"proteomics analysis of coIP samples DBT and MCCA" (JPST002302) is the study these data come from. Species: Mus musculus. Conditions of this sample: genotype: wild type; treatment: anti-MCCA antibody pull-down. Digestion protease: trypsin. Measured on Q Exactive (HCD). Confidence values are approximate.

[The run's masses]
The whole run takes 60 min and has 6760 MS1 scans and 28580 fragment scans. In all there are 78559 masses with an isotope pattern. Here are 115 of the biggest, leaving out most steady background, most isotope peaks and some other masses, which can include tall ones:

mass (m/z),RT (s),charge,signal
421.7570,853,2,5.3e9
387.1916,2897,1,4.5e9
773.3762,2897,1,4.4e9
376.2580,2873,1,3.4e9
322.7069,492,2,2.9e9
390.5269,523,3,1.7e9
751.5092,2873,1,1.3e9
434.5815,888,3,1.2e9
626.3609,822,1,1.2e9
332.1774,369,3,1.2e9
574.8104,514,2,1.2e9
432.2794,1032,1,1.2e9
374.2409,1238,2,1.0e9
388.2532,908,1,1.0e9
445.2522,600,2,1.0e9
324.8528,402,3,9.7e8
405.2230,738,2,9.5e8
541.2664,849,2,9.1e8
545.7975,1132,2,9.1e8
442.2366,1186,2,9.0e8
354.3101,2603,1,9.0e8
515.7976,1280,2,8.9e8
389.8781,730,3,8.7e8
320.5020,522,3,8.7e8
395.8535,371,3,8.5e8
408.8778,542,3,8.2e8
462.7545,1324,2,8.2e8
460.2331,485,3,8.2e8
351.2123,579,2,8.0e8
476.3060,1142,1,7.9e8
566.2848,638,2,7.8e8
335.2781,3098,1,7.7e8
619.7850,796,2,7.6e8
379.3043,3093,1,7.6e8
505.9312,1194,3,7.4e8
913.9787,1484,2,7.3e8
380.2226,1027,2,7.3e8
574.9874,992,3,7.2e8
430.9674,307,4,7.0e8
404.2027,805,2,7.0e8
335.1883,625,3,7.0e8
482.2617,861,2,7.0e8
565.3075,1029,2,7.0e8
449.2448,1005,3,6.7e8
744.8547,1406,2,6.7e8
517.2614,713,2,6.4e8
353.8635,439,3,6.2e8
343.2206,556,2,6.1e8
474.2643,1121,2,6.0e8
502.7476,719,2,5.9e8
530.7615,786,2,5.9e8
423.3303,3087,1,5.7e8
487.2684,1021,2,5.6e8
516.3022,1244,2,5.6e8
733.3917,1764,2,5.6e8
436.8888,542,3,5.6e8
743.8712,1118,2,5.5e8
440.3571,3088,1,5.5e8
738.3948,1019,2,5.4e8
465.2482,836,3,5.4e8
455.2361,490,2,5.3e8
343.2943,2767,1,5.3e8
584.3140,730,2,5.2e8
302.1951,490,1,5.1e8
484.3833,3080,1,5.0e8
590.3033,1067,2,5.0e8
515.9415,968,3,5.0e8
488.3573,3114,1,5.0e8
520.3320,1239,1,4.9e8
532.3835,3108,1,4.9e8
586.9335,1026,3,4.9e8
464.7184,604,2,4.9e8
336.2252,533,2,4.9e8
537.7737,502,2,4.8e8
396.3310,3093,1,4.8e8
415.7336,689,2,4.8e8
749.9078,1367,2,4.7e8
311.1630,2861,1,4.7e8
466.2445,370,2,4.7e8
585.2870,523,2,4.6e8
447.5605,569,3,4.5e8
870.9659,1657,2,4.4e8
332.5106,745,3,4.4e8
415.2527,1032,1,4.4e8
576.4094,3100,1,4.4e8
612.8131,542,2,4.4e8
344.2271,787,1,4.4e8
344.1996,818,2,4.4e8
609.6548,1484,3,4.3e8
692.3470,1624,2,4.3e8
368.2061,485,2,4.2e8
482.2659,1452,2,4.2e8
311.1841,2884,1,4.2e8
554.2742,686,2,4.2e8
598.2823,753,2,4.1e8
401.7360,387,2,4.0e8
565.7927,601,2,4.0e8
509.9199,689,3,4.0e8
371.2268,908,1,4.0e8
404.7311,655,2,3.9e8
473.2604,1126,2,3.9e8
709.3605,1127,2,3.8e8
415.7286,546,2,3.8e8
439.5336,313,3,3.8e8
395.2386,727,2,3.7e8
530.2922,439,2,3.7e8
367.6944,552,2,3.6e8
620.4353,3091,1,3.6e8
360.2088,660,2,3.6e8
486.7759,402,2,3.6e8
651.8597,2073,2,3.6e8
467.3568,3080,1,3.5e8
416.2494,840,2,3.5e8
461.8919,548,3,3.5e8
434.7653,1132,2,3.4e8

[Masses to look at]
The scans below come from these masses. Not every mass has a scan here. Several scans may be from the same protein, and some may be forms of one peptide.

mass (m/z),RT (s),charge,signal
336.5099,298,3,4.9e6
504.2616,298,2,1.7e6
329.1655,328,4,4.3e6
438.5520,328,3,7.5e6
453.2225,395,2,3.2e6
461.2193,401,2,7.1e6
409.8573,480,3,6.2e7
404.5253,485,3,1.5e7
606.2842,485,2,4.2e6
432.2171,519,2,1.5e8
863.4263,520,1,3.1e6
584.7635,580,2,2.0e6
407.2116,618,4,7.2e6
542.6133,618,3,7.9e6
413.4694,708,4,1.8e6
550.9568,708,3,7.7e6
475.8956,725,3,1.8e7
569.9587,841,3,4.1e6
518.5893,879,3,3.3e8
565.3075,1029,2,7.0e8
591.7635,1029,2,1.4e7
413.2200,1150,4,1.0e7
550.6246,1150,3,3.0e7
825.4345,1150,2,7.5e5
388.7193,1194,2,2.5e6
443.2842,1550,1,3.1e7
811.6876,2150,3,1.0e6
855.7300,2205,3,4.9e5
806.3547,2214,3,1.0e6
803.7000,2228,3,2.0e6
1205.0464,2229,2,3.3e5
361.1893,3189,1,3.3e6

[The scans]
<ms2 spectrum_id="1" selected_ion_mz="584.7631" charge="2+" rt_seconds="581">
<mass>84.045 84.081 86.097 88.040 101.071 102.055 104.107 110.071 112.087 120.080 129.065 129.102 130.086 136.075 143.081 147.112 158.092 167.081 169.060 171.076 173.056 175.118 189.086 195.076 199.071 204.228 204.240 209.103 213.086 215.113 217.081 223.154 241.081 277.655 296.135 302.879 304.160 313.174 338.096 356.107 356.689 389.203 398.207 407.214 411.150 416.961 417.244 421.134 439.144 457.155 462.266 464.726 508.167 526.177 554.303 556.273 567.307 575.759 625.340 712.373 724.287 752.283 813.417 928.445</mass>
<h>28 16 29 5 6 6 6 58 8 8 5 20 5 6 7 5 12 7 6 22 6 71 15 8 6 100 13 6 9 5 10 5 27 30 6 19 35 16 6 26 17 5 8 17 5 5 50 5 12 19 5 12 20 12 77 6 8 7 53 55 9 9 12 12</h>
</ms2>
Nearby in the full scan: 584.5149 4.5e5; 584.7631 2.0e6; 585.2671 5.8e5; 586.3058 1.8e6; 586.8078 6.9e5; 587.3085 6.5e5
Proposed peptides:
1) EQ[-17.0265]DTSAHLER: favoured
Protein: Myosin-6 (Myh6, Q02566) (or a close relative), if the peptide is right
Interpreted peaks: {"y1+": 175.12, "y2+": 304.16, "y3+": 417.24, "y4+": 554.30, "y5+": 625.34, "y5++": 313.17, "y6+": 712.37, "y6++": 356.69, "y7+": 813.42, "y7++": 407.21, "y8+": 928.45, "y8++": 464.73, "b2+": 241.08, "b3+": 356.11, "b4+": 457.16, "b7+": 752.28, "y1-NH3+": 158.09, "y7-H2O++": 398.21, "b3-H2O+": 338.10, "b4-H2O+": 439.14, "b5-H2O+": 526.18, "a1+": 102.06, "a2+": 213.09, "a7+": 724.29, "p-H2O++": 575.76, "int(TS-H2O)": 171.08, "int(TS)": 189.09, "int(DT-H2O)": 199.07, "int(AH)": 209.10, "int(DT)": 217.08, "int(SAH)": 296.14, "imm E-H2O": 84.05, "imm L/I": 86.10, "imm D": 88.04, "imm H": 110.07, "imm R-NH3": 112.09}

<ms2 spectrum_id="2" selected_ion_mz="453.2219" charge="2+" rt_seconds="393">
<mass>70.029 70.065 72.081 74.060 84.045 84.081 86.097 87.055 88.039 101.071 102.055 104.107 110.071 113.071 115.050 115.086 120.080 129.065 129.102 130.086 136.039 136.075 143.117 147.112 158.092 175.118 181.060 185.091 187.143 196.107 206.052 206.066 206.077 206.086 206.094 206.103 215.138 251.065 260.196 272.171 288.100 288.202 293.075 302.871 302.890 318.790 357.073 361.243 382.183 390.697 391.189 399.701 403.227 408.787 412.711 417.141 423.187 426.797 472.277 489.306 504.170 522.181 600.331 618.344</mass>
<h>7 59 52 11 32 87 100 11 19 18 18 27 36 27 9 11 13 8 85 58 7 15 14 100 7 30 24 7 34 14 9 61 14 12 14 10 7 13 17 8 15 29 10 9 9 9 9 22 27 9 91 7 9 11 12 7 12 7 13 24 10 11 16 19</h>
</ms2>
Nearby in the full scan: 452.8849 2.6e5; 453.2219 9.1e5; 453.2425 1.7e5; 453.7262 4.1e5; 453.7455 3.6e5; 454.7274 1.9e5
Proposed peptides:
1) [+26.0157]-NM[+15.9949]EQTIK: probable
Protein: Myosin-6 (Myh6, Q02566) (or a close relative)
Interpreted peaks: {"y1+": 147.11, "y2+": 260.20, "y3+": 361.24, "y4+": 489.31, "y5+": 618.34, "b2+": 288.10, "b3+": 417.14, "y1-H2O+": 129.10, "y1-NH3+": 130.09, "y4-NH3+": 472.28, "y5-H2O+": 600.33, "a1+": 113.07, "imm T": 74.06, "imm E-H2O": 84.05, "imm K-NH3": 84.08, "imm L/I": 86.10, "imm N": 87.06, "imm Q": 101.07, "imm E": 102.06}

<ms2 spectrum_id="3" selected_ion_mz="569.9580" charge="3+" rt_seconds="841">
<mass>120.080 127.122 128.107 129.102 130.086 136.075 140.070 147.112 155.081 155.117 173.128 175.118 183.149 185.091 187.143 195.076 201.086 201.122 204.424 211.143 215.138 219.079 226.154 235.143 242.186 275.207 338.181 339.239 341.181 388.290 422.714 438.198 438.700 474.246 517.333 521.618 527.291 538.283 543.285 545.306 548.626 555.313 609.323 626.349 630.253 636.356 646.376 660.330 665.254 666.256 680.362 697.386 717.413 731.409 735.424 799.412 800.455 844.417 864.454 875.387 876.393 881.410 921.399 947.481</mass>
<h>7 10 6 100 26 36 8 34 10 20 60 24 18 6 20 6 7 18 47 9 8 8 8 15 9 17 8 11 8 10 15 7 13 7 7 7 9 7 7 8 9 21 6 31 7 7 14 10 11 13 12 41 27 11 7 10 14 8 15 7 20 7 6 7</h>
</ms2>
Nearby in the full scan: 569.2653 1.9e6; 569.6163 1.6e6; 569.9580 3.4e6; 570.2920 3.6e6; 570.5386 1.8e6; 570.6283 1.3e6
Proposed peptides:
1) [+42.0106]-KAITDAAMM[+15.9949]AEELKK: outside chance
2) K[+42.0106]AITDAAMM[+15.9949]AEELKK: outside chance
The peaks do not settle the modification site.
Protein: Myosin-6 (Myh6, Q02566) (or a close relative), if the peptide is right
Interpreted peaks (top candidate): {"y1+": 147.11, "y2+": 275.21, "y3+": 388.29, "y4+": 517.33, "y5+": 646.38, "y6+": 717.41, "y7+": 864.45, "b8+": 844.42, "b8++": 422.71, "y1-H2O+": 129.10, "y1-NH3+": 130.09, "p-CH4SO+++": 548.63}

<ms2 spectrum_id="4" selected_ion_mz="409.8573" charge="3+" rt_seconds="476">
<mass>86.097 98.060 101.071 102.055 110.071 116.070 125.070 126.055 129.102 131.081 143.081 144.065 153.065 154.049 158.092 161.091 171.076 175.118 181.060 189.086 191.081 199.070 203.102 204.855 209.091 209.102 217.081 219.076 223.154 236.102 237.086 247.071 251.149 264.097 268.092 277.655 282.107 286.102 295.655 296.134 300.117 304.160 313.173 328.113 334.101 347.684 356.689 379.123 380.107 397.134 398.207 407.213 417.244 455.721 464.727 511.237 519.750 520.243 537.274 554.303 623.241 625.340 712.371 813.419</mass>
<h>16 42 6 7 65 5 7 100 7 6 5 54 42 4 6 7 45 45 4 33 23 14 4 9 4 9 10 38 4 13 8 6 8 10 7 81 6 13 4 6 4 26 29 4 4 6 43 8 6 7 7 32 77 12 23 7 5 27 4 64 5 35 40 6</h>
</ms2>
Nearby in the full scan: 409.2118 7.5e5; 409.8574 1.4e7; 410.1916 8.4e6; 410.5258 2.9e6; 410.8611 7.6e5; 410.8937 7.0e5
Proposed peptides:
1) [+42.0106]-EQDTSAHLER: favoured
Protein: Myosin-6 (Myh6, Q02566) (or a close relative), if the peptide is right
Interpreted peaks: {"y1+": 175.12, "y2+": 304.16, "y3+": 417.24, "y4+": 554.30, "y4++": 277.66, "y5+": 625.34, "y5++": 313.17, "y6+": 712.37, "y6++": 356.69, "y7+": 813.42, "y7++": 407.21, "y8++": 464.73, "b2+": 300.12, "y1-NH3+": 158.09, "y4-NH3+": 537.27, "y6-H2O++": 347.68, "y7-H2O++": 398.21, "y8-H2O++": 455.72, "y9-H2O++": 519.75, "y9-NH3++": 520.24, "b2-H2O+": 282.11, "b3-H2O+": 397.13, "a1+": 144.07, "int(TS-CO)": 161.09, "int(TS-H2O)": 171.08, "int(TS)": 189.09, "int(DT-H2O)": 199.07, "int(AH)": 209.10, "int(DT)": 217.08, "int(HL-CO)": 223.15, "int(HL)": 251.15, "int(SAH)": 296.13, "imm L/I": 86.10, "imm Q": 101.07, "imm E": 102.06, "imm H": 110.07}

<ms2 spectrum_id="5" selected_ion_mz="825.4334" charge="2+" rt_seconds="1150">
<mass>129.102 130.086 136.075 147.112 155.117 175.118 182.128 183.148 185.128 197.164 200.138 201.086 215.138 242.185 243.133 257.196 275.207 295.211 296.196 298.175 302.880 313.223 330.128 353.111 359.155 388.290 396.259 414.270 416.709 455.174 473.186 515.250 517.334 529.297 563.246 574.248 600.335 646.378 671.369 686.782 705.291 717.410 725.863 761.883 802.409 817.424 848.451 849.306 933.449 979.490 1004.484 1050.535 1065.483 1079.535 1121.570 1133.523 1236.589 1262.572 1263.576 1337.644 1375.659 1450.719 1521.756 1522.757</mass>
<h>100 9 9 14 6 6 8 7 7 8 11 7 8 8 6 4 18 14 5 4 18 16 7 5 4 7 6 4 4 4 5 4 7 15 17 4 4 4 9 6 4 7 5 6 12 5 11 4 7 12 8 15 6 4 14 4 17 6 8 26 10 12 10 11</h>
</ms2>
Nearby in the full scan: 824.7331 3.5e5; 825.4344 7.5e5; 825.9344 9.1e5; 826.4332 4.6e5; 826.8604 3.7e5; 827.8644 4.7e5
Proposed peptides:
1) KAITDAAMMAEELKK: secure
Protein: Myosin-6 (Myh6, Q02566) (or a close relative)
Interpreted peaks: {"y1+": 147.11, "y2+": 275.21, "y3+": 388.29, "y4+": 517.33, "y5+": 646.38, "y6+": 717.41, "y7+": 848.45, "y8+": 979.49, "y9+": 1050.54, "y10+": 1121.57, "y11+": 1236.59, "y12+": 1337.64, "y13+": 1450.72, "y13++": 725.86, "y14+": 1521.76, "b2+": 200.14, "b3+": 313.22, "b4+": 414.27, "b5+": 529.30, "b6+": 600.34, "b7+": 671.37, "b8+": 802.41, "b9+": 933.45, "b10+": 1004.48, "b11+": 1133.52, "b12+": 1262.57, "b13+": 1375.66, "y1-H2O+": 129.10, "y1-NH3+": 130.09, "y2-H2O+": 257.20, "b2-H2O+": 182.13, "b3-H2O+": 295.21, "b3-NH3+": 296.20, "b4-H2O+": 396.26, "int(AI)": 185.13, "int(AE)": 201.09, "int(IT)": 215.14, "int(LK)": 242.19, "int(EL)": 243.13, "int(AEE)": 330.13, "int(TDAA)": 359.16, "b12+ 13C": 1263.58, "y14+ 13C": 1522.76}

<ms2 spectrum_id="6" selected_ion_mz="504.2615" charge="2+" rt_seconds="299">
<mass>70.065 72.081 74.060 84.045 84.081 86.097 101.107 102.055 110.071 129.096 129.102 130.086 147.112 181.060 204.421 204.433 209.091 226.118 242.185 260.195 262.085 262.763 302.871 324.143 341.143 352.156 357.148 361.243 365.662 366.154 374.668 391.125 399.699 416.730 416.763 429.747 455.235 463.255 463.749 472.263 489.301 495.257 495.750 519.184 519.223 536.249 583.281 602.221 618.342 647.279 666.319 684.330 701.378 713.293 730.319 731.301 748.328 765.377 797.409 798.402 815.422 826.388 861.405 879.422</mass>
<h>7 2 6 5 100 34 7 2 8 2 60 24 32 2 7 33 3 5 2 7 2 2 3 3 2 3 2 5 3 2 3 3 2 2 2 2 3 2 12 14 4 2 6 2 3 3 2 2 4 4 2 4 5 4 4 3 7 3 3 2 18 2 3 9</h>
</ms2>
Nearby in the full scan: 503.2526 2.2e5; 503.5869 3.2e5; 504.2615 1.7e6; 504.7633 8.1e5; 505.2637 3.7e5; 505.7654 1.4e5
Relative to scan 2, this peptide measures about 102.08 Da heavier. Shared peaks include scan 2's y1+, y2+, y3+, y4+ and y5+. Shifted by that mass: scan 2's b3+ to 519.22 (b4+ here).
Proposed peptides:
1) KNM[+15.9949]EQTIK: secure
Protein: Myosin-6 (Myh6, Q02566) (or a close relative)
Interpreted peaks: {"y1+": 147.11, "y2+": 260.20, "y3+": 361.24, "y4+": 489.30, "y5+": 618.34, "y6+": 765.38, "y7+": 879.42, "b4+": 519.22, "b5+": 647.28, "b5++": 324.14, "b6+": 748.33, "b6++": 374.67, "b7+": 861.41, "y1-H2O+": 129.10, "y1-NH3+": 130.09, "y2-H2O+": 242.19, "y6-CH4SO+": 701.38, "y7-CH4SO+": 815.42, "b2-NH3+": 226.12, "b5-CH4SO+": 583.28, "b6-CH4SO+": 684.33, "b6-H2O+": 730.32, "b6-NH3+": 731.30, "b6-H2O++": 365.66, "b6-NH3++": 366.15, "b7-CH4SO+": 797.41, "a1+": 101.11, "p-CH4SO++": 472.26, "p-H2O++": 495.26, "p-NH3++": 495.75, "int(NM[+15.9949]E)": 391.13, "int(NM[+15.9949]EQ)": 519.18, "imm T": 74.06, "imm E-H2O": 84.05, "imm K-NH3": 84.08, "imm L/I": 86.10, "imm E": 102.06}

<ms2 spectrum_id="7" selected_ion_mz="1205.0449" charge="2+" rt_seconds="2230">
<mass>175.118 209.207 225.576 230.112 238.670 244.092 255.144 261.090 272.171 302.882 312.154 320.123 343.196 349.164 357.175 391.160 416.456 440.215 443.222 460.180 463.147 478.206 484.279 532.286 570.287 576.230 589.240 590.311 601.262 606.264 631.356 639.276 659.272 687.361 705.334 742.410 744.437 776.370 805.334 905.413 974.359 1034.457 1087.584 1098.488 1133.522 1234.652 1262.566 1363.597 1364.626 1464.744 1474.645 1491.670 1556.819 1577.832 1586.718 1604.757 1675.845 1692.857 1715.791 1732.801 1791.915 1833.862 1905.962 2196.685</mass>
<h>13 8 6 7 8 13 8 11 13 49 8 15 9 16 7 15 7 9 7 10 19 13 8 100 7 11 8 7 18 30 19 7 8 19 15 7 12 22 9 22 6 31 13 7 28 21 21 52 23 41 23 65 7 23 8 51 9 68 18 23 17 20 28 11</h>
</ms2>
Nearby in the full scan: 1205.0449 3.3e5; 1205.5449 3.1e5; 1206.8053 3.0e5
Proposed peptides:
1) MESDLTQLQTEVEEAVQEC[+71.0371]R: probable
Protein: Myosin-6 (Myh6, Q02566)
Interpreted peaks: {"y1+": 175.12, "y2+": 349.16, "y3+": 478.21, "y4+": 606.26, "y5+": 705.33, "y6+": 776.37, "y7+": 905.41, "y8+": 1034.46, "y9+": 1133.52, "y10+": 1262.57, "y12+": 1491.67, "y13+": 1604.76, "y14+": 1732.80, "y15+": 1833.86, "b2+": 261.09, "b4+": 463.15, "b5+": 576.23, "b7+": 805.33, "y4-NH3+": 589.24, "y12-NH3+": 1474.65, "y14-NH3+": 1715.79, "b6-H2O+": 659.27, "a3+": 320.12, "int(TQ)": 230.11, "int(LTQ)": 343.20, "int(VQE)": 357.18}

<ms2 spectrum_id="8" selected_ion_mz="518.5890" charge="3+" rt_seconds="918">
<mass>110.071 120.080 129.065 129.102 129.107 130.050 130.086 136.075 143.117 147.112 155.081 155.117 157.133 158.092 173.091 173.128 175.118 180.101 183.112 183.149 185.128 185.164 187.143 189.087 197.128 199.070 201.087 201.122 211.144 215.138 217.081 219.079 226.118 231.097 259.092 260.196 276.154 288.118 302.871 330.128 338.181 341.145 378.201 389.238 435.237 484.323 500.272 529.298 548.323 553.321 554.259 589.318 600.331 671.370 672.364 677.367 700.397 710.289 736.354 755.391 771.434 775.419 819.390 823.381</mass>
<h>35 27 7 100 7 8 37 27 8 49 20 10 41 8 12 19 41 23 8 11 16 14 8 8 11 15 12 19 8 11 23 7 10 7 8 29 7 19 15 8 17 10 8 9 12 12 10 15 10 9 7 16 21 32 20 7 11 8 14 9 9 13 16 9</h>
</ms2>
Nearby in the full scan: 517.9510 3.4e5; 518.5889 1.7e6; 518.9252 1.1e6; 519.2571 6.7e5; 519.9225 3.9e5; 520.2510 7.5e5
Relative to scan 5, this peptide measures about 96.11 Da lighter. The peaks in common include scan 5's b5+, b6+, b7+ and y1+.
Proposed peptides:
1) KAITDAAM[+15.9949]M[+15.9949]AEELK: secure
Protein: Myosin-6 (Myh6, Q02566) (or a close relative)
Interpreted peaks: {"y1+": 147.11, "y2+": 260.20, "y3+": 389.24, "y5+": 589.32, "y6+": 736.35, "b5+": 529.30, "b6+": 600.33, "b7+": 671.37, "y1-H2O+": 129.10, "y1-NH3+": 130.09, "y4-H2O+": 500.27, "y7-CH4SO+": 819.39, "b2-NH3+": 183.11, "int(TDA)": 288.12, "int(AEE)": 330.13}

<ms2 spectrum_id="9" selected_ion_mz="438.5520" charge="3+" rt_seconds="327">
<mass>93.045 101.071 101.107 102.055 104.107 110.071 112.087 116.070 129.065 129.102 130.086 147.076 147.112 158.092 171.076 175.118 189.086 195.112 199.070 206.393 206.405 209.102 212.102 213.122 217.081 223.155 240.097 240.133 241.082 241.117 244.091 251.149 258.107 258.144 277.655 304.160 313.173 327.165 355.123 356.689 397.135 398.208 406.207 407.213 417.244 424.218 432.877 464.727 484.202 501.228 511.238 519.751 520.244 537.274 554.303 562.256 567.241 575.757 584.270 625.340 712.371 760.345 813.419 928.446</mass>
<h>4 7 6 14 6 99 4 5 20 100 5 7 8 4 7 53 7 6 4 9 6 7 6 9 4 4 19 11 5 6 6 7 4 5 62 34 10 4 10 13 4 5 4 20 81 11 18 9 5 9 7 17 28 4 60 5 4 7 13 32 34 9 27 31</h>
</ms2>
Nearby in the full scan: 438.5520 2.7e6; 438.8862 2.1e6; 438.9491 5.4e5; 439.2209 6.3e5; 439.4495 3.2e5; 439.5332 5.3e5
Proposed peptides:
1) KEQDTSAHLER: secure
Protein: Myosin-6 (Myh6, Q02566) (or a close relative)
Interpreted peaks: {"y1+": 175.12, "y2+": 304.16, "y3+": 417.24, "y4+": 554.30, "y4++": 277.66, "y5+": 625.34, "y5++": 313.17, "y6+": 712.37, "y6++": 356.69, "y7+": 813.42, "y7++": 407.21, "y8+": 928.45, "y8++": 464.73, "b2+": 258.14, "b4+": 501.23, "b7+": 760.35, "y1-NH3+": 158.09, "y4-NH3+": 537.27, "y7-H2O++": 398.21, "y9-H2O++": 519.75, "y9-NH3++": 520.24, "b2-H2O+": 240.13, "b2-NH3+": 241.12, "b4-NH3+": 484.20, "b5-H2O+": 584.27, "a1+": 101.11, "p-NH3+++": 432.88, "int(TS-H2O)": 171.08, "int(TS)": 189.09, "int(DT-H2O)": 199.07, "int(AH)": 209.10, "int(DT)": 217.08, "int(HL-CO)": 223.16, "int(EQ-H2O)": 240.10, "int(QD)": 244.09, "int(HL)": 251.15, "int(EQ)": 258.11, "imm Q": 101.07, "imm E": 102.06, "imm H": 110.07, "imm R-NH3": 112.09}

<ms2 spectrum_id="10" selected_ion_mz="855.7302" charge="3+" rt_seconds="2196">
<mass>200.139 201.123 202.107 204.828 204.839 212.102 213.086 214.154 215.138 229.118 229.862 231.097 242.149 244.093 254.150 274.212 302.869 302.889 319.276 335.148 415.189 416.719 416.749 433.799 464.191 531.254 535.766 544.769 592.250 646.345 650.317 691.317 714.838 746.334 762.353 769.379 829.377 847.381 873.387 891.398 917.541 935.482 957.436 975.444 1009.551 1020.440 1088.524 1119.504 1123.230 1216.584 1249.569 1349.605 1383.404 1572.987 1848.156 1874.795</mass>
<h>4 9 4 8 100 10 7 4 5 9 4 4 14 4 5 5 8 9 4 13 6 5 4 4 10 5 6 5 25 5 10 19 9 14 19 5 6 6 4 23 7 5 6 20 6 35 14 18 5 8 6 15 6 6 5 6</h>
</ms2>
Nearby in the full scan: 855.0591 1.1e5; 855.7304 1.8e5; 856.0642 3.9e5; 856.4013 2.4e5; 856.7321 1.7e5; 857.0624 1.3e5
Proposed peptides:
1) [+42.0106]-KMESDLTQLQTEVEEAVQEC[+57.0215]R: favoured
Protein: Myosin-6 (Myh6, Q02566), if the peptide is right
Interpreted peaks: {"y2+": 335.15, "y3+": 464.19, "y4+": 592.25, "y5+": 691.32, "y6+": 762.35, "y7+": 891.40, "y8+": 1020.44, "y9+": 1119.50, "y11+": 1349.61, "b6+": 746.33, "b7+": 847.38, "b8+": 975.44, "b9+": 1088.52, "b9++": 544.77, "b10+": 1216.58, "y7-H2O+": 873.39, "b7-H2O+": 829.38, "b7-H2O++": 415.19, "b8-H2O+": 957.44, "b9-H2O++": 535.77, "b11-H2O++": 650.32, "b12-H2O++": 714.84, "int(DL-CO)": 201.12, "int(TE-H2O)": 213.09, "int(QL-CO)": 214.15, "int(LT)": 215.14, "int(DL)": 229.12, "int(TE)": 231.10, "int(QL)": 242.15}

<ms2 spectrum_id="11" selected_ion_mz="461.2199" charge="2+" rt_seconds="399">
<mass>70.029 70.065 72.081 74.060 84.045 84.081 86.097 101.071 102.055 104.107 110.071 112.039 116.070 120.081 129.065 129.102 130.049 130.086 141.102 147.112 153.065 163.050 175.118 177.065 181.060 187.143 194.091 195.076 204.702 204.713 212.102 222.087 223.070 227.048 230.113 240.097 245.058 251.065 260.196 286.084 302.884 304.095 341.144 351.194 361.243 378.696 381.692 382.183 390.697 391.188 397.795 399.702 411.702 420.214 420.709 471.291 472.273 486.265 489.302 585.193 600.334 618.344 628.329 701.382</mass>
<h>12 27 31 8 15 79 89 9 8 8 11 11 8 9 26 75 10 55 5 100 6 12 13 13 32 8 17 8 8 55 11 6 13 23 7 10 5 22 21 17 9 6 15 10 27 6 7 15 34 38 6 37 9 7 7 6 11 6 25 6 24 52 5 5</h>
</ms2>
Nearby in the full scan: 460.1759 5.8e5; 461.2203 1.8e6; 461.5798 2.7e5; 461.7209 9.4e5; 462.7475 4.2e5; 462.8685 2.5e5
Relative to scan 2, the neutral mass is about 16.00 Da heavier. The peaks in common include that scan's y1+, y2+, y3+, y4+ and y5+. Moved by the same mass: that scan's b2+ to 304.10.
Proposed peptides:
1) [+42.0106]-NM[+15.9949]EQTIK: probable
Protein: Myosin-6 (Myh6, Q02566) (or a close relative)
Interpreted peaks: {"y1+": 147.11, "y2+": 260.20, "y3+": 361.24, "y4+": 489.30, "y5+": 618.34, "b2+": 304.10, "y1-H2O+": 129.10, "y1-NH3+": 130.09, "y4-H2O+": 471.29, "y4-NH3+": 472.27, "y5-H2O+": 600.33, "y6-CH4SO+": 701.38, "b2-CH4SO+": 240.10, "b2-H2O+": 286.08, "a1+": 129.07, "imm T": 74.06, "imm E-H2O": 84.05, "imm K-NH3": 84.08, "imm L/I": 86.10, "imm Q": 101.07, "imm E": 102.06}

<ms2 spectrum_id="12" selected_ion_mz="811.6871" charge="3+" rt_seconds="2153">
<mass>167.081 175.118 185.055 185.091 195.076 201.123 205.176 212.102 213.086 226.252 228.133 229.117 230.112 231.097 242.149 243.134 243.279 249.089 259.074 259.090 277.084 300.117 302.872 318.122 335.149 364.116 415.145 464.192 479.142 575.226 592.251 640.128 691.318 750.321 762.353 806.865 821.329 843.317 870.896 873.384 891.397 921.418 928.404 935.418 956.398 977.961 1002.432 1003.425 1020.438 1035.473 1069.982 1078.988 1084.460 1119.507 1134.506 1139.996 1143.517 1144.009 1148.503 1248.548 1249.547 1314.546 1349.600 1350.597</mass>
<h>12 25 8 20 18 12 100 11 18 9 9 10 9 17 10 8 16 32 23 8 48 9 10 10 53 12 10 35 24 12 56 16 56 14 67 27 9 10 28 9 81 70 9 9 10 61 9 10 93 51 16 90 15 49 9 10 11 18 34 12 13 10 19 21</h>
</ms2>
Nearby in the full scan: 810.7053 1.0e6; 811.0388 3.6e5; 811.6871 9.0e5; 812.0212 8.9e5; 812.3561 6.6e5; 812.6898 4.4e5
Proposed peptides: unknown

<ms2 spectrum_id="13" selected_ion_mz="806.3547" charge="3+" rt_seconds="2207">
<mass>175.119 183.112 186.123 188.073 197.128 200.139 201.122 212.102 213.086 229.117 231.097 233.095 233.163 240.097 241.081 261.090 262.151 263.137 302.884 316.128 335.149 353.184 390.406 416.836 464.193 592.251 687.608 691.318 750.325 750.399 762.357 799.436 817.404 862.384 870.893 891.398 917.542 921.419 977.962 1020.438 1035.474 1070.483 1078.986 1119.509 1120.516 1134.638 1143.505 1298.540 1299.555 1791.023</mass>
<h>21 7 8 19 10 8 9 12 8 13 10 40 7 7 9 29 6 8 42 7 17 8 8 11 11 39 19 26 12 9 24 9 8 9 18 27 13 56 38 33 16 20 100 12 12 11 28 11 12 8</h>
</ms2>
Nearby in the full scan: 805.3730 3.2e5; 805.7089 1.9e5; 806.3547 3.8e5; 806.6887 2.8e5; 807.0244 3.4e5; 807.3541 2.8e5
Proposed peptides:
1) MESDLTQLQTEVEEAVQEC[+57.0215]R with a sodium ion in place of a proton (+21.982 Da) (unlocalised): probable
Protein: Myosin-6 (Myh6, Q02566)
Interpreted peaks: {"y1+": 175.12, "y2+": 335.15, "y3+": 464.19, "y4+": 592.25, "y5+": 691.32, "y6+": 762.36, "y7+": 891.40, "y8+": 1020.44, "y9+": 1119.51, "y12++": 750.33, "y14++": 870.89, "y15++": 921.42, "y16++": 977.96, "y17++": 1035.47, "y18++": 1078.99, "y19++": 1143.51, "b2+": 261.09, "b11+": 1298.54, "y14-NH3++": 862.38, "y18-NH3++": 1070.48, "a2+": 233.10, "int(DL-CO)": 201.12, "int(DL)": 229.12, "y9+ 13C": 1120.52}

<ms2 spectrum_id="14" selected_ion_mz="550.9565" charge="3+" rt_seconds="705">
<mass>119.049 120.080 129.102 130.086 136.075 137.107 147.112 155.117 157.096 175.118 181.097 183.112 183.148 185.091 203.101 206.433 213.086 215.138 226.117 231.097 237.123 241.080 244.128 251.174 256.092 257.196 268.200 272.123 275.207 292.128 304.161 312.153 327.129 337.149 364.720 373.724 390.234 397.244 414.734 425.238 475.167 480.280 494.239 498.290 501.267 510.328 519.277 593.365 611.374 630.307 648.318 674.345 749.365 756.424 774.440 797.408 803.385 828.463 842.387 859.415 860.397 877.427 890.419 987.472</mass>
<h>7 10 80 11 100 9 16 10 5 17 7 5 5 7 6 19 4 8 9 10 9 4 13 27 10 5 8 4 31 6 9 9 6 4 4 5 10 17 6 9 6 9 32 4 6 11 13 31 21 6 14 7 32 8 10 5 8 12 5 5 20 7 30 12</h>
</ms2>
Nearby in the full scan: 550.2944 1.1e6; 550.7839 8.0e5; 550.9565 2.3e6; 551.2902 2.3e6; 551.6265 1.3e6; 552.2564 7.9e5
Proposed peptides:
1) [+26.0157]-IKELTYQTEEDKK: probable
Protein: Myosin-6 (Myh6, Q02566)
Interpreted peaks: {"y1+": 147.11, "y2+": 275.21, "y3+": 390.23, "y4+": 519.28, "y5+": 648.32, "y6+": 749.37, "y7+": 877.43, "b2+": 268.20, "b3+": 397.24, "b4+": 510.33, "b5+": 611.37, "b6+": 774.44, "y1-H2O+": 129.10, "y1-NH3+": 130.09, "y2-H2O+": 257.20, "y4-H2O+": 501.27, "y5-H2O+": 630.31, "y7-H2O+": 859.42, "y7-NH3+": 860.40, "b2-NH3+": 251.17, "b5-H2O+": 593.37, "b6-H2O+": 756.42, "int(TE-CO)": 203.10, "int(TE-H2O)": 213.09, "int(LT)": 215.14, "int(TE)": 231.10, "int(DK)": 244.13, "int(YQ)": 292.13, "int(TEED)": 475.17, "imm Y": 136.08}

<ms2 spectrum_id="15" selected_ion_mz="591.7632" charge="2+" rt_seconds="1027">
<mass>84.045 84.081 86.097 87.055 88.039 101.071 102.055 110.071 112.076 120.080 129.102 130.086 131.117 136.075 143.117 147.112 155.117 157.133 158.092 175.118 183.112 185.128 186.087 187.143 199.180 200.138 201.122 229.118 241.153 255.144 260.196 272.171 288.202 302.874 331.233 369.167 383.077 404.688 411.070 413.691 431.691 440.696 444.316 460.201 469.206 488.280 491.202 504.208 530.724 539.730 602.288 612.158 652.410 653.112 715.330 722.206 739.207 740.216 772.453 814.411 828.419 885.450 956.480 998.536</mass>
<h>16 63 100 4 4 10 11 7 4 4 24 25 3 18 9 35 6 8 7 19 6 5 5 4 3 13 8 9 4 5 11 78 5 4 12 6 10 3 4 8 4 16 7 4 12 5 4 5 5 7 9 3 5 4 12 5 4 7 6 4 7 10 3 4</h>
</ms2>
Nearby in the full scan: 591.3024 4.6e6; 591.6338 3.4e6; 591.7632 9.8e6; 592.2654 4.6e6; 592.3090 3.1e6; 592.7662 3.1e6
Proposed peptides:
1) LDEAEQLALK + an iron(III) ion in place of three protons (+52.911 Da) (site open): uncertain
2) LDEAEQIALK, carrying an iron(III) ion in place of three protons (+52.911 Da) at an undetermined site: uncertain
Leucine and isoleucine cannot be told apart here.
Protein: Myosin-6 (Myh6, Q02566) (or a close relative)
Interpreted peaks (top candidate): {"y1+": 147.11, "y2+": 260.20, "y3+": 331.23, "y4+": 444.32, "y7+": 772.45, "b2+": 229.12, "b3+": 411.07, "b6+": 739.21, "y1-H2O+": 129.10, "y1-NH3+": 130.09, "a2+": 201.12, "a3+": 383.08, "imm E-H2O": 84.05, "imm K-NH3": 84.08, "imm L/I": 86.10, "imm D": 88.04, "imm Q": 101.07, "imm E": 102.06}

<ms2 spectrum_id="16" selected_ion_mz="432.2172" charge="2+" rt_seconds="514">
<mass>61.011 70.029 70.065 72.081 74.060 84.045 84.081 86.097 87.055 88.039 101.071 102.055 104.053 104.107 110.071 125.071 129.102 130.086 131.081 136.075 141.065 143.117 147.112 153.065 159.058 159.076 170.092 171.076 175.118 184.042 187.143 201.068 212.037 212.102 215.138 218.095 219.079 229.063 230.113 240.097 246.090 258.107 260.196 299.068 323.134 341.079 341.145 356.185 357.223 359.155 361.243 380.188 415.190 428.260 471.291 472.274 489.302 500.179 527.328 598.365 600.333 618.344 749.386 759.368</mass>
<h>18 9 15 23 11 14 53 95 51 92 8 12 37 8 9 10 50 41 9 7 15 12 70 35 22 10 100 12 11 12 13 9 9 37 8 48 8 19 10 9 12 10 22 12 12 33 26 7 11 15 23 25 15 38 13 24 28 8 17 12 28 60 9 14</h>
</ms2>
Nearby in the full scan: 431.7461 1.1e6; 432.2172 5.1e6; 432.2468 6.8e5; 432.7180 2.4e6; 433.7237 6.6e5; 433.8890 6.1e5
Compared with scan 2, the neutral mass is about 42.01 Da lighter. Recurring here: scan 2's y1+, y2+, y3+, y4+ and y5+. Moved by the same mass: that scan's b2+ to 246.09.
Proposed peptides:
1) NMEQTIK: secure
Protein: Myosin-6 (Myh6, Q02566) (or a close relative)
Interpreted peaks: {"y1+": 147.11, "y2+": 260.20, "y3+": 361.24, "y4+": 489.30, "y5+": 618.34, "y6+": 749.39, "b2+": 246.09, "y1-H2O+": 129.10, "y1-NH3+": 130.09, "y4-H2O+": 471.29, "y4-NH3+": 472.27, "y5-H2O+": 600.33, "b2-NH3+": 229.06, "a1+": 87.06, "a2+": 218.10, "int(EQT-H2O)": 341.15, "int(EQT)": 359.16, "imm T": 74.06, "imm E-H2O": 84.05, "imm K-NH3": 84.08, "imm L/I": 86.10, "imm Q": 101.07, "imm E": 102.06, "imm M": 104.05}

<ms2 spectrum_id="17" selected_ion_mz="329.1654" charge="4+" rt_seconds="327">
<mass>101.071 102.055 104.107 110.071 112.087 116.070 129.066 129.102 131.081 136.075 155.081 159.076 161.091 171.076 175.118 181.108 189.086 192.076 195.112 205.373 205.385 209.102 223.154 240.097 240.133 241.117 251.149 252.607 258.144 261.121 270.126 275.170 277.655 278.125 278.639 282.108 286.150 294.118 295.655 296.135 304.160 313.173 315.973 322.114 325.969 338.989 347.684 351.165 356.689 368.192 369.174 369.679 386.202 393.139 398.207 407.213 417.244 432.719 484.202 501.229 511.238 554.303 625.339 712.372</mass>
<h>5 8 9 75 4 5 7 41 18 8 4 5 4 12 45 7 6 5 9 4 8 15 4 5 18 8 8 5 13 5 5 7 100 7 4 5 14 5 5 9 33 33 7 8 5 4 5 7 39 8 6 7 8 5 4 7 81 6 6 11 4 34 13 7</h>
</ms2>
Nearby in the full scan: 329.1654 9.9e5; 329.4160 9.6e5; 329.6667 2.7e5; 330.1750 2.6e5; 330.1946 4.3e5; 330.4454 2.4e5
Same neutral mass as scan 9, in a different charge state and at about the same time. The peaks in common include scan 9's y3+, y4+, y4++, y5+, y5++, y6+, y6++ and y7++.
Proposed peptides:
1) KEQDTSAHLER: secure
Protein: Myosin-6 (Myh6, Q02566) (or a close relative)
Interpreted peaks: {"y1+": 175.12, "y2+": 304.16, "y3+": 417.24, "y4+": 554.30, "y4++": 277.66, "y5+": 625.34, "y5++": 313.17, "y6+": 712.37, "y6++": 356.69, "y7++": 407.21, "b2+": 258.14, "b3+": 386.20, "b4+": 501.23, "y2-H2O+": 286.15, "y6-H2O++": 347.68, "y7-H2O++": 398.21, "b2-H2O+": 240.13, "b2-NH3+": 241.12, "b3-H2O+": 368.19, "b3-NH3+": 369.17, "b4-NH3+": 484.20, "int(SA-CO)": 131.08, "int(SA)": 159.08, "int(TS-CO)": 161.09, "int(TS-H2O)": 171.08, "int(AH-CO)": 181.11, "int(TS)": 189.09, "int(AH)": 209.10, "int(HL-CO)": 223.15, "int(HL)": 251.15, "int(SAH-H2O)": 278.13, "int(SAH)": 296.14, "imm Q": 101.07, "imm E": 102.06, "imm H": 110.07, "imm R-NH3": 112.09}

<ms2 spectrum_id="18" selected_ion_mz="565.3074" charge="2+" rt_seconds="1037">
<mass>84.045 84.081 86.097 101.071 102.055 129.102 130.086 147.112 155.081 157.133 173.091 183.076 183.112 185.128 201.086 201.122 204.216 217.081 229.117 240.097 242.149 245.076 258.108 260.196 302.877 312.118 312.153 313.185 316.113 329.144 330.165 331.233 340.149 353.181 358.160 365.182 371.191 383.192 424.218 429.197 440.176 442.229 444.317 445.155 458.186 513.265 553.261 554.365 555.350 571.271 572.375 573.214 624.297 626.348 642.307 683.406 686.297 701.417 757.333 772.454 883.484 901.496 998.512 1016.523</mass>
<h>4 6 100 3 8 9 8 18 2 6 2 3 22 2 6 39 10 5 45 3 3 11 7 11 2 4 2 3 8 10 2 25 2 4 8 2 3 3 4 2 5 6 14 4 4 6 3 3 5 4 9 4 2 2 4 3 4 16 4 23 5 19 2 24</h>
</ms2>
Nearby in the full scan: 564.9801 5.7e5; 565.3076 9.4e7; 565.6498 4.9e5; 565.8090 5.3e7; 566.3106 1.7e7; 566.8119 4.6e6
Proposed peptides:
1) LDEAEQLALK: uncertain
2) LDEAEQIALK: uncertain
Leucine and isoleucine cannot be told apart here.
Protein: Myosin-6 (Myh6, Q02566) (or a close relative)
Interpreted peaks (top candidate): {"y1+": 147.11, "y2+": 260.20, "y3+": 331.23, "y4+": 444.32, "y5+": 572.38, "y6+": 701.42, "y7+": 772.45, "y8+": 901.50, "y9+": 1016.52, "b2+": 229.12, "b3+": 358.16, "b4+": 429.20, "b6+": 686.30, "y1-H2O+": 129.10, "y1-NH3+": 130.09, "y5-NH3+": 555.35, "y6-H2O+": 683.41, "y8-H2O+": 883.48, "y9-H2O+": 998.51, "b3-H2O+": 340.15, "a2+": 201.12, "a3+": 330.17, "int(LA-CO)": 157.13, "int(EA-CO)": 173.09, "int(EA-H2O)": 183.08, "int(LA)": 185.13, "int(EA)": 201.09, "int(DE-CO)": 217.08, "int(EQ-H2O)": 240.10, "int(QL)": 242.15, "int(DE)": 245.08, "int(EQ)": 258.11, "int(QLA)": 313.19, "int(DEA)": 316.11, "int(AEQ)": 329.14, "int(EQL-H2O)": 353.18, "int(EQL)": 371.19, "int(AEQL)": 442.23, "int(DEAE)": 445.16, "int(EAEQ)": 458.19, "imm E-H2O": 84.05, "imm K-NH3": 84.08, "imm L/I": 86.10, "imm Q": 101.07, "imm E": 102.06}

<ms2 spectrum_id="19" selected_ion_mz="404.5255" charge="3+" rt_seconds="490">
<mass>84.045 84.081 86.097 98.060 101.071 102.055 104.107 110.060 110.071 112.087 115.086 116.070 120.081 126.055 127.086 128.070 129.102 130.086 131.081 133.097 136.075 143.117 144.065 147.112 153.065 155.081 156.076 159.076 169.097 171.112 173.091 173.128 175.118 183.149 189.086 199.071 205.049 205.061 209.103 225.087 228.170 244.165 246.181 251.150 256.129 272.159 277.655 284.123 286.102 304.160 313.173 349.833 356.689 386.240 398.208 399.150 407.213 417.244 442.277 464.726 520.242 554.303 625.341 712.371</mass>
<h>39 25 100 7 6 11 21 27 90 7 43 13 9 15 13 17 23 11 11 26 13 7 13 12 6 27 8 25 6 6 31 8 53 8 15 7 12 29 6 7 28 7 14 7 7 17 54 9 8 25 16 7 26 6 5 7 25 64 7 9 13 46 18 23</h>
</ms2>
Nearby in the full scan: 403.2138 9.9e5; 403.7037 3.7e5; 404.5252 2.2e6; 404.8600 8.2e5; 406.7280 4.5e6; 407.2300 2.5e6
Relative to scan 17, this peptide measures about 102.08 Da lighter. The peaks in common include that scan's y3+, y4+, y4++, y5+, y5++, y6+, y6++ and y7++. Moved by the same mass: scan 17's b3+ to 284.12 (b2+ here), b4+ to 399.15 (b3+ here).
Proposed peptides:
1) [+26.0157]-EQDTSAHLER: probable
Protein: Myosin-6 (Myh6, Q02566) (or a close relative)
Interpreted peaks: {"y1+": 175.12, "y2+": 304.16, "y3+": 417.24, "y4+": 554.30, "y4++": 277.66, "y5+": 625.34, "y5++": 313.17, "y6+": 712.37, "y6++": 356.69, "y7++": 407.21, "y8++": 464.73, "b2+": 284.12, "b3+": 399.15, "y7-H2O++": 398.21, "y9-NH3++": 520.24, "a1+": 128.07, "a2+": 256.13, "int(SA-CO)": 131.08, "int(SA)": 159.08, "int(TS)": 189.09, "int(AH)": 209.10, "int(HL)": 251.15, "imm E-H2O": 84.05, "imm L/I": 86.10, "imm Q": 101.07, "imm E": 102.06, "imm H": 110.07, "imm R-NH3": 112.09}

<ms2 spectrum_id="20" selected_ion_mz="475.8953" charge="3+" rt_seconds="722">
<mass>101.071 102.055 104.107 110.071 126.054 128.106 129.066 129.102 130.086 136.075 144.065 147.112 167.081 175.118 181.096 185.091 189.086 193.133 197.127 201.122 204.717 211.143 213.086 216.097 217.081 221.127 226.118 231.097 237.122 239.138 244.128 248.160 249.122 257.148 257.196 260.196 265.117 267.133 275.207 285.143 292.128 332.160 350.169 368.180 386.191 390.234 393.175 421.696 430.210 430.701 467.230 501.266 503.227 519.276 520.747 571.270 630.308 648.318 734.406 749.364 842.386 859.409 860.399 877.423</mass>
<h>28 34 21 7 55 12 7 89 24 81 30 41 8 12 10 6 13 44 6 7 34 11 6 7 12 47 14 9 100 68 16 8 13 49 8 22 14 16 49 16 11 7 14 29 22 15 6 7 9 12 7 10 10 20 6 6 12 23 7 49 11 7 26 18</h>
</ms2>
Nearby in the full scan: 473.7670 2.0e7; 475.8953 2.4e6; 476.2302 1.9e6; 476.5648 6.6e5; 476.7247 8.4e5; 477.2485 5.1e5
Relative to scan 14, the neutral mass is about 225.18 Da lighter. Recurring here: scan 14's y1+, y2+, y3+, y4+, y5+, y6+ and y7+. Moved by the same mass: scan 14's b4+ to 285.14 (b2+ here), b5+ to 386.19 (b3+ here).
Proposed peptides:
1) [+42.0106]-ELTYQTEEDKK: favoured
Protein: Myosin-6 (Myh6, Q02566), if the peptide is right
Interpreted peaks: {"y1+": 147.11, "y2+": 275.21, "y3+": 390.23, "y4+": 519.28, "y5+": 648.32, "y6+": 749.36, "y7+": 877.42, "y8++": 520.75, "y9++": 571.27, "b2+": 285.14, "b3+": 386.19, "y1-H2O+": 129.10, "y1-NH3+": 130.09, "y2-H2O+": 257.20, "y4-H2O+": 501.27, "y5-H2O+": 630.31, "y7-H2O+": 859.41, "y7-NH3+": 860.40, "y7-H2O++": 430.21, "y7-NH3++": 430.70, "b2-H2O+": 267.13, "b3-H2O+": 368.18, "a1+": 144.07, "a2+": 257.15, "int(TE-H2O)": 213.09, "int(TE)": 231.10, "int(TY-CO)": 237.12, "int(DK)": 244.13, "int(TY)": 265.12, "int(YQ)": 292.13, "int(TYQ)": 393.18, "imm Q": 101.07, "imm E": 102.06, "imm Y": 136.08}

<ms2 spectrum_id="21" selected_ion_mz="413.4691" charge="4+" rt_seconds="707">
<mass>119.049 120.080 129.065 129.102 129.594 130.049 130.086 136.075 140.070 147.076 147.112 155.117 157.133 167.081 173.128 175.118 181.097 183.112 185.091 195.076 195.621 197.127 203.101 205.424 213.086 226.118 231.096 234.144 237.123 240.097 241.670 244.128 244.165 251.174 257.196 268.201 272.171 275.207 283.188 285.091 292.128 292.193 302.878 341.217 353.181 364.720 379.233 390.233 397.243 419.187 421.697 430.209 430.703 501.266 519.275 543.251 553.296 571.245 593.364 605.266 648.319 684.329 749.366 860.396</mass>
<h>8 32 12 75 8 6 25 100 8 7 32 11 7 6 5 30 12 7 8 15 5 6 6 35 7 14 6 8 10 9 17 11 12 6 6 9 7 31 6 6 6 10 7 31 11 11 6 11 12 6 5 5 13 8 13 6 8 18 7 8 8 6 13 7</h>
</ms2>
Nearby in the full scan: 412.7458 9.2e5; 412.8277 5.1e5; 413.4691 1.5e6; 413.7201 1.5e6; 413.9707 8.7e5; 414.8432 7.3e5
The same neutral mass as scan 14, at another charge and at about the same time. The peaks in common include that scan's b2+, b3+, y1+, y2+, y3+, y4+, y5+ and y6+.
Proposed peptides:
1) [+26.0157]-IKELTYQTEEDKK: probable
Protein: Myosin-6 (Myh6, Q02566)
Interpreted peaks: {"y1+": 147.11, "y2+": 275.21, "y3+": 390.23, "y3++": 195.62, "y4+": 519.28, "y5+": 648.32, "y6+": 749.37, "b2+": 268.20, "b3+": 397.24, "y1-H2O+": 129.10, "y1-NH3+": 130.09, "y2-H2O+": 257.20, "y2-NH3++": 129.59, "y4-H2O+": 501.27, "y7-NH3+": 860.40, "y7-H2O++": 430.21, "y7-NH3++": 430.70, "b2-NH3+": 251.17, "b3-H2O+": 379.23, "b5-H2O+": 593.36, "imm Y": 136.08}

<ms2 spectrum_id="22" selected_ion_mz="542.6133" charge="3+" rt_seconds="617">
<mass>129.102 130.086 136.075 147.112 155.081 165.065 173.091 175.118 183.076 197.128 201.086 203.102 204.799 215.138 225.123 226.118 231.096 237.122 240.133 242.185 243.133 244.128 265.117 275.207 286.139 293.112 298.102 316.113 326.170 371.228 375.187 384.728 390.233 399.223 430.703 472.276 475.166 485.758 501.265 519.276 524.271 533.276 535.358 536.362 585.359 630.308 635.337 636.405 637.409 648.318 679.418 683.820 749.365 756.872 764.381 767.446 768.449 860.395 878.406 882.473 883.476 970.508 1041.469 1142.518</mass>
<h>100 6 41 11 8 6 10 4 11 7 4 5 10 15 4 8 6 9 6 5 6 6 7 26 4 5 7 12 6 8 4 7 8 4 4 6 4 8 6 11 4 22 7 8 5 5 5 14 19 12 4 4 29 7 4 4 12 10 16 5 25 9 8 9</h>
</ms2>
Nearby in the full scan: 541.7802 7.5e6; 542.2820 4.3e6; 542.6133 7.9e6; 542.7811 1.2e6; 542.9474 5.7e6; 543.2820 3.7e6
Against scan 21, the neutral mass is about 25.03 Da lighter. Shared peaks include that scan's y1+, y2+, y3+, y4+, y5+ and y6+.
Proposed peptides:
1) IKELTYQ[+0.9840]TEEDKK: secure
Protein: Myosin-6 (Myh6, Q02566)
Interpreted peaks: {"y1+": 147.11, "y2+": 275.21, "y3+": 390.23, "y4+": 519.28, "y5+": 648.32, "y6+": 749.37, "y6++": 375.19, "y7+": 878.41, "y8+": 1041.47, "y9+": 1142.52, "y12++": 756.87, "b2+": 242.19, "b3+": 371.23, "b5+": 585.36, "y1-H2O+": 129.10, "y1-NH3+": 130.09, "y4-H2O+": 501.27, "y5-H2O+": 630.31, "y7-H2O+": 860.40, "y7-H2O++": 430.70, "y11-H2O++": 683.82, "int(KELT)": 472.28, "int(TEED)": 475.17, "imm Y": 136.08}

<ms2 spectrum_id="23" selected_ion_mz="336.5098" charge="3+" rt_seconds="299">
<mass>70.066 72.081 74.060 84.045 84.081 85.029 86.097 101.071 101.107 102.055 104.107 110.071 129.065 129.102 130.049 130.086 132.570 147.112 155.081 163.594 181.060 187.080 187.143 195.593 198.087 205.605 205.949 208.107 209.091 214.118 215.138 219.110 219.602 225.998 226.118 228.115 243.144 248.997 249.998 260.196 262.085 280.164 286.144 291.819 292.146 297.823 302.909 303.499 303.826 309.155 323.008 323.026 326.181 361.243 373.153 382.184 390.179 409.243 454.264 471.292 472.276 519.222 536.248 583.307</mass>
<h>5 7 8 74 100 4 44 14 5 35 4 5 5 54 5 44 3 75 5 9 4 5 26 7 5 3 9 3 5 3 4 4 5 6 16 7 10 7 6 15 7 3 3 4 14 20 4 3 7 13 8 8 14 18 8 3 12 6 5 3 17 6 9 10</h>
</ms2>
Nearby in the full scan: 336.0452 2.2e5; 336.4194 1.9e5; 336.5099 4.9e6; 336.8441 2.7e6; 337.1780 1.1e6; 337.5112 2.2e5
The same neutral mass as scan 6, at another charge and at about the same time. The peaks in common include scan 6's b4+, y1+, y2+ and y3+.
Proposed peptides:
1) KNM[+15.9949]EQTIK: secure
Protein: Myosin-6 (Myh6, Q02566) (or a close relative)
Interpreted peaks: {"y1+": 147.11, "y1++": 74.06, "y2+": 260.20, "y3+": 361.24, "b2+": 243.14, "b3+": 390.18, "b3++": 195.59, "b4+": 519.22, "y1-H2O+": 129.10, "y1-NH3+": 130.09, "y4-H2O+": 471.29, "y4-NH3+": 472.28, "b2-NH3+": 226.12, "b3-CH4SO+": 326.18, "b3-NH3+": 373.15, "b3-NH3++": 187.08, "a1+": 101.11, "imm E-H2O": 84.05, "imm K-NH3": 84.08, "imm L/I": 86.10, "imm Q": 101.07, "imm E": 102.06}

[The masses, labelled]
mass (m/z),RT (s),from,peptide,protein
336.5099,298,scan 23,KNM[+15.9949]EQTIK,Myh6 (or a close relative)
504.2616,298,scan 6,KNM[+15.9949]EQTIK,Myh6 (or a close relative)
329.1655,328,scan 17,KEQDTSAHLER,Myh6 (or a close relative)
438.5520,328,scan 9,KEQDTSAHLER,Myh6 (or a close relative)
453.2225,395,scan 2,[+26.0157]-NM[+15.9949]EQTIK,Myh6 (or a close relative)
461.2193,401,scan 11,[+42.0106]-NM[+15.9949]EQTIK,Myh6 (or a close relative)
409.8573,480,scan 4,[+42.0106]-EQDTSAHLER (uncertain),"Myh6 (or a close relative), if the peptide is right"
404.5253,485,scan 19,[+26.0157]-EQDTSAHLER,Myh6 (or a close relative)
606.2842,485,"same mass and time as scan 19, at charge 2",[+26.0157]-EQDTSAHLER,Myh6 (or a close relative)
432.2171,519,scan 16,NMEQTIK,Myh6 (or a close relative)
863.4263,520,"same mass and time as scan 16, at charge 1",NMEQTIK,Myh6 (or a close relative)
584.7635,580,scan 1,EQ[-17.0265]DTSAHLER (uncertain),"Myh6 (or a close relative), if the peptide is right"
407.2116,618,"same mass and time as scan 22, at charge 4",IKELTYQ[+0.9840]TEEDKK,Myh6
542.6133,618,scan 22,IKELTYQ[+0.9840]TEEDKK,Myh6
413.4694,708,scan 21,[+26.0157]-IKELTYQTEEDKK,Myh6
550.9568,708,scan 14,[+26.0157]-IKELTYQTEEDKK,Myh6
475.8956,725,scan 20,[+42.0106]-ELTYQTEEDKK (uncertain),"Myh6, if the peptide is right"
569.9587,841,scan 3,[+42.0106]-KAITDAAMM[+15.9949]AEELKK (only a guess),"Myh6 (or a close relative), if the peptide is right"
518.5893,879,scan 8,KAITDAAM[+15.9949]M[+15.9949]AEELK,Myh6 (or a close relative)
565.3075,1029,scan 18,LDEAEQLALK (I or L uncertain),Myh6 (or a close relative)
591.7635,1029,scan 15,LDEAEQLALK with an iron(III) ion in place of three protons (+52.911 Da) (unlocalised) (I or L uncertain),Myh6 (or a close relative)
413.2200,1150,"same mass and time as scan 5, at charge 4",KAITDAAMMAEELKK,Myh6 (or a close relative)
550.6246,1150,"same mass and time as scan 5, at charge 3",KAITDAAMMAEELKK,Myh6 (or a close relative)
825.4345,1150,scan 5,KAITDAAMMAEELKK,Myh6 (or a close relative)
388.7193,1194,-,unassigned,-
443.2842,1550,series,"probably an ethoxylated polymer, in a series with steps of C2H4O",-
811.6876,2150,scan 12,unassigned,-
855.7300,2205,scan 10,[+42.0106]-KMESDLTQLQTEVEEAVQEC[+57.0215]R (uncertain),"Myh6, if the peptide is right"
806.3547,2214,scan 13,MESDLTQLQTEVEEAVQEC[+57.0215]R with a sodium ion in place of a proton (+21.982 Da); the site is not settled,Myh6
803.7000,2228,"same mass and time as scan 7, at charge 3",MESDLTQLQTEVEEAVQEC[+71.0371]R,Myh6
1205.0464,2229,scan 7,MESDLTQLQTEVEEAVQEC[+71.0371]R,Myh6
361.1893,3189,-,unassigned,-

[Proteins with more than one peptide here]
- Scans 2, 5, 6, 7, 8, 9, 11, 13, 14, 15, 16, 17, 18, 19, 21, 22 and 23: 9 peptides of Myosin-6 (Myh6, Q02566). These scans cover residues 1732-1751, 1759-1783, 1786-1793, 1799-1808 and 1849-1861 of its 1938 residues. 7 of the peptides could also come from a close relative. Scans 1, 3, 4, 10 and 20 may belong here too.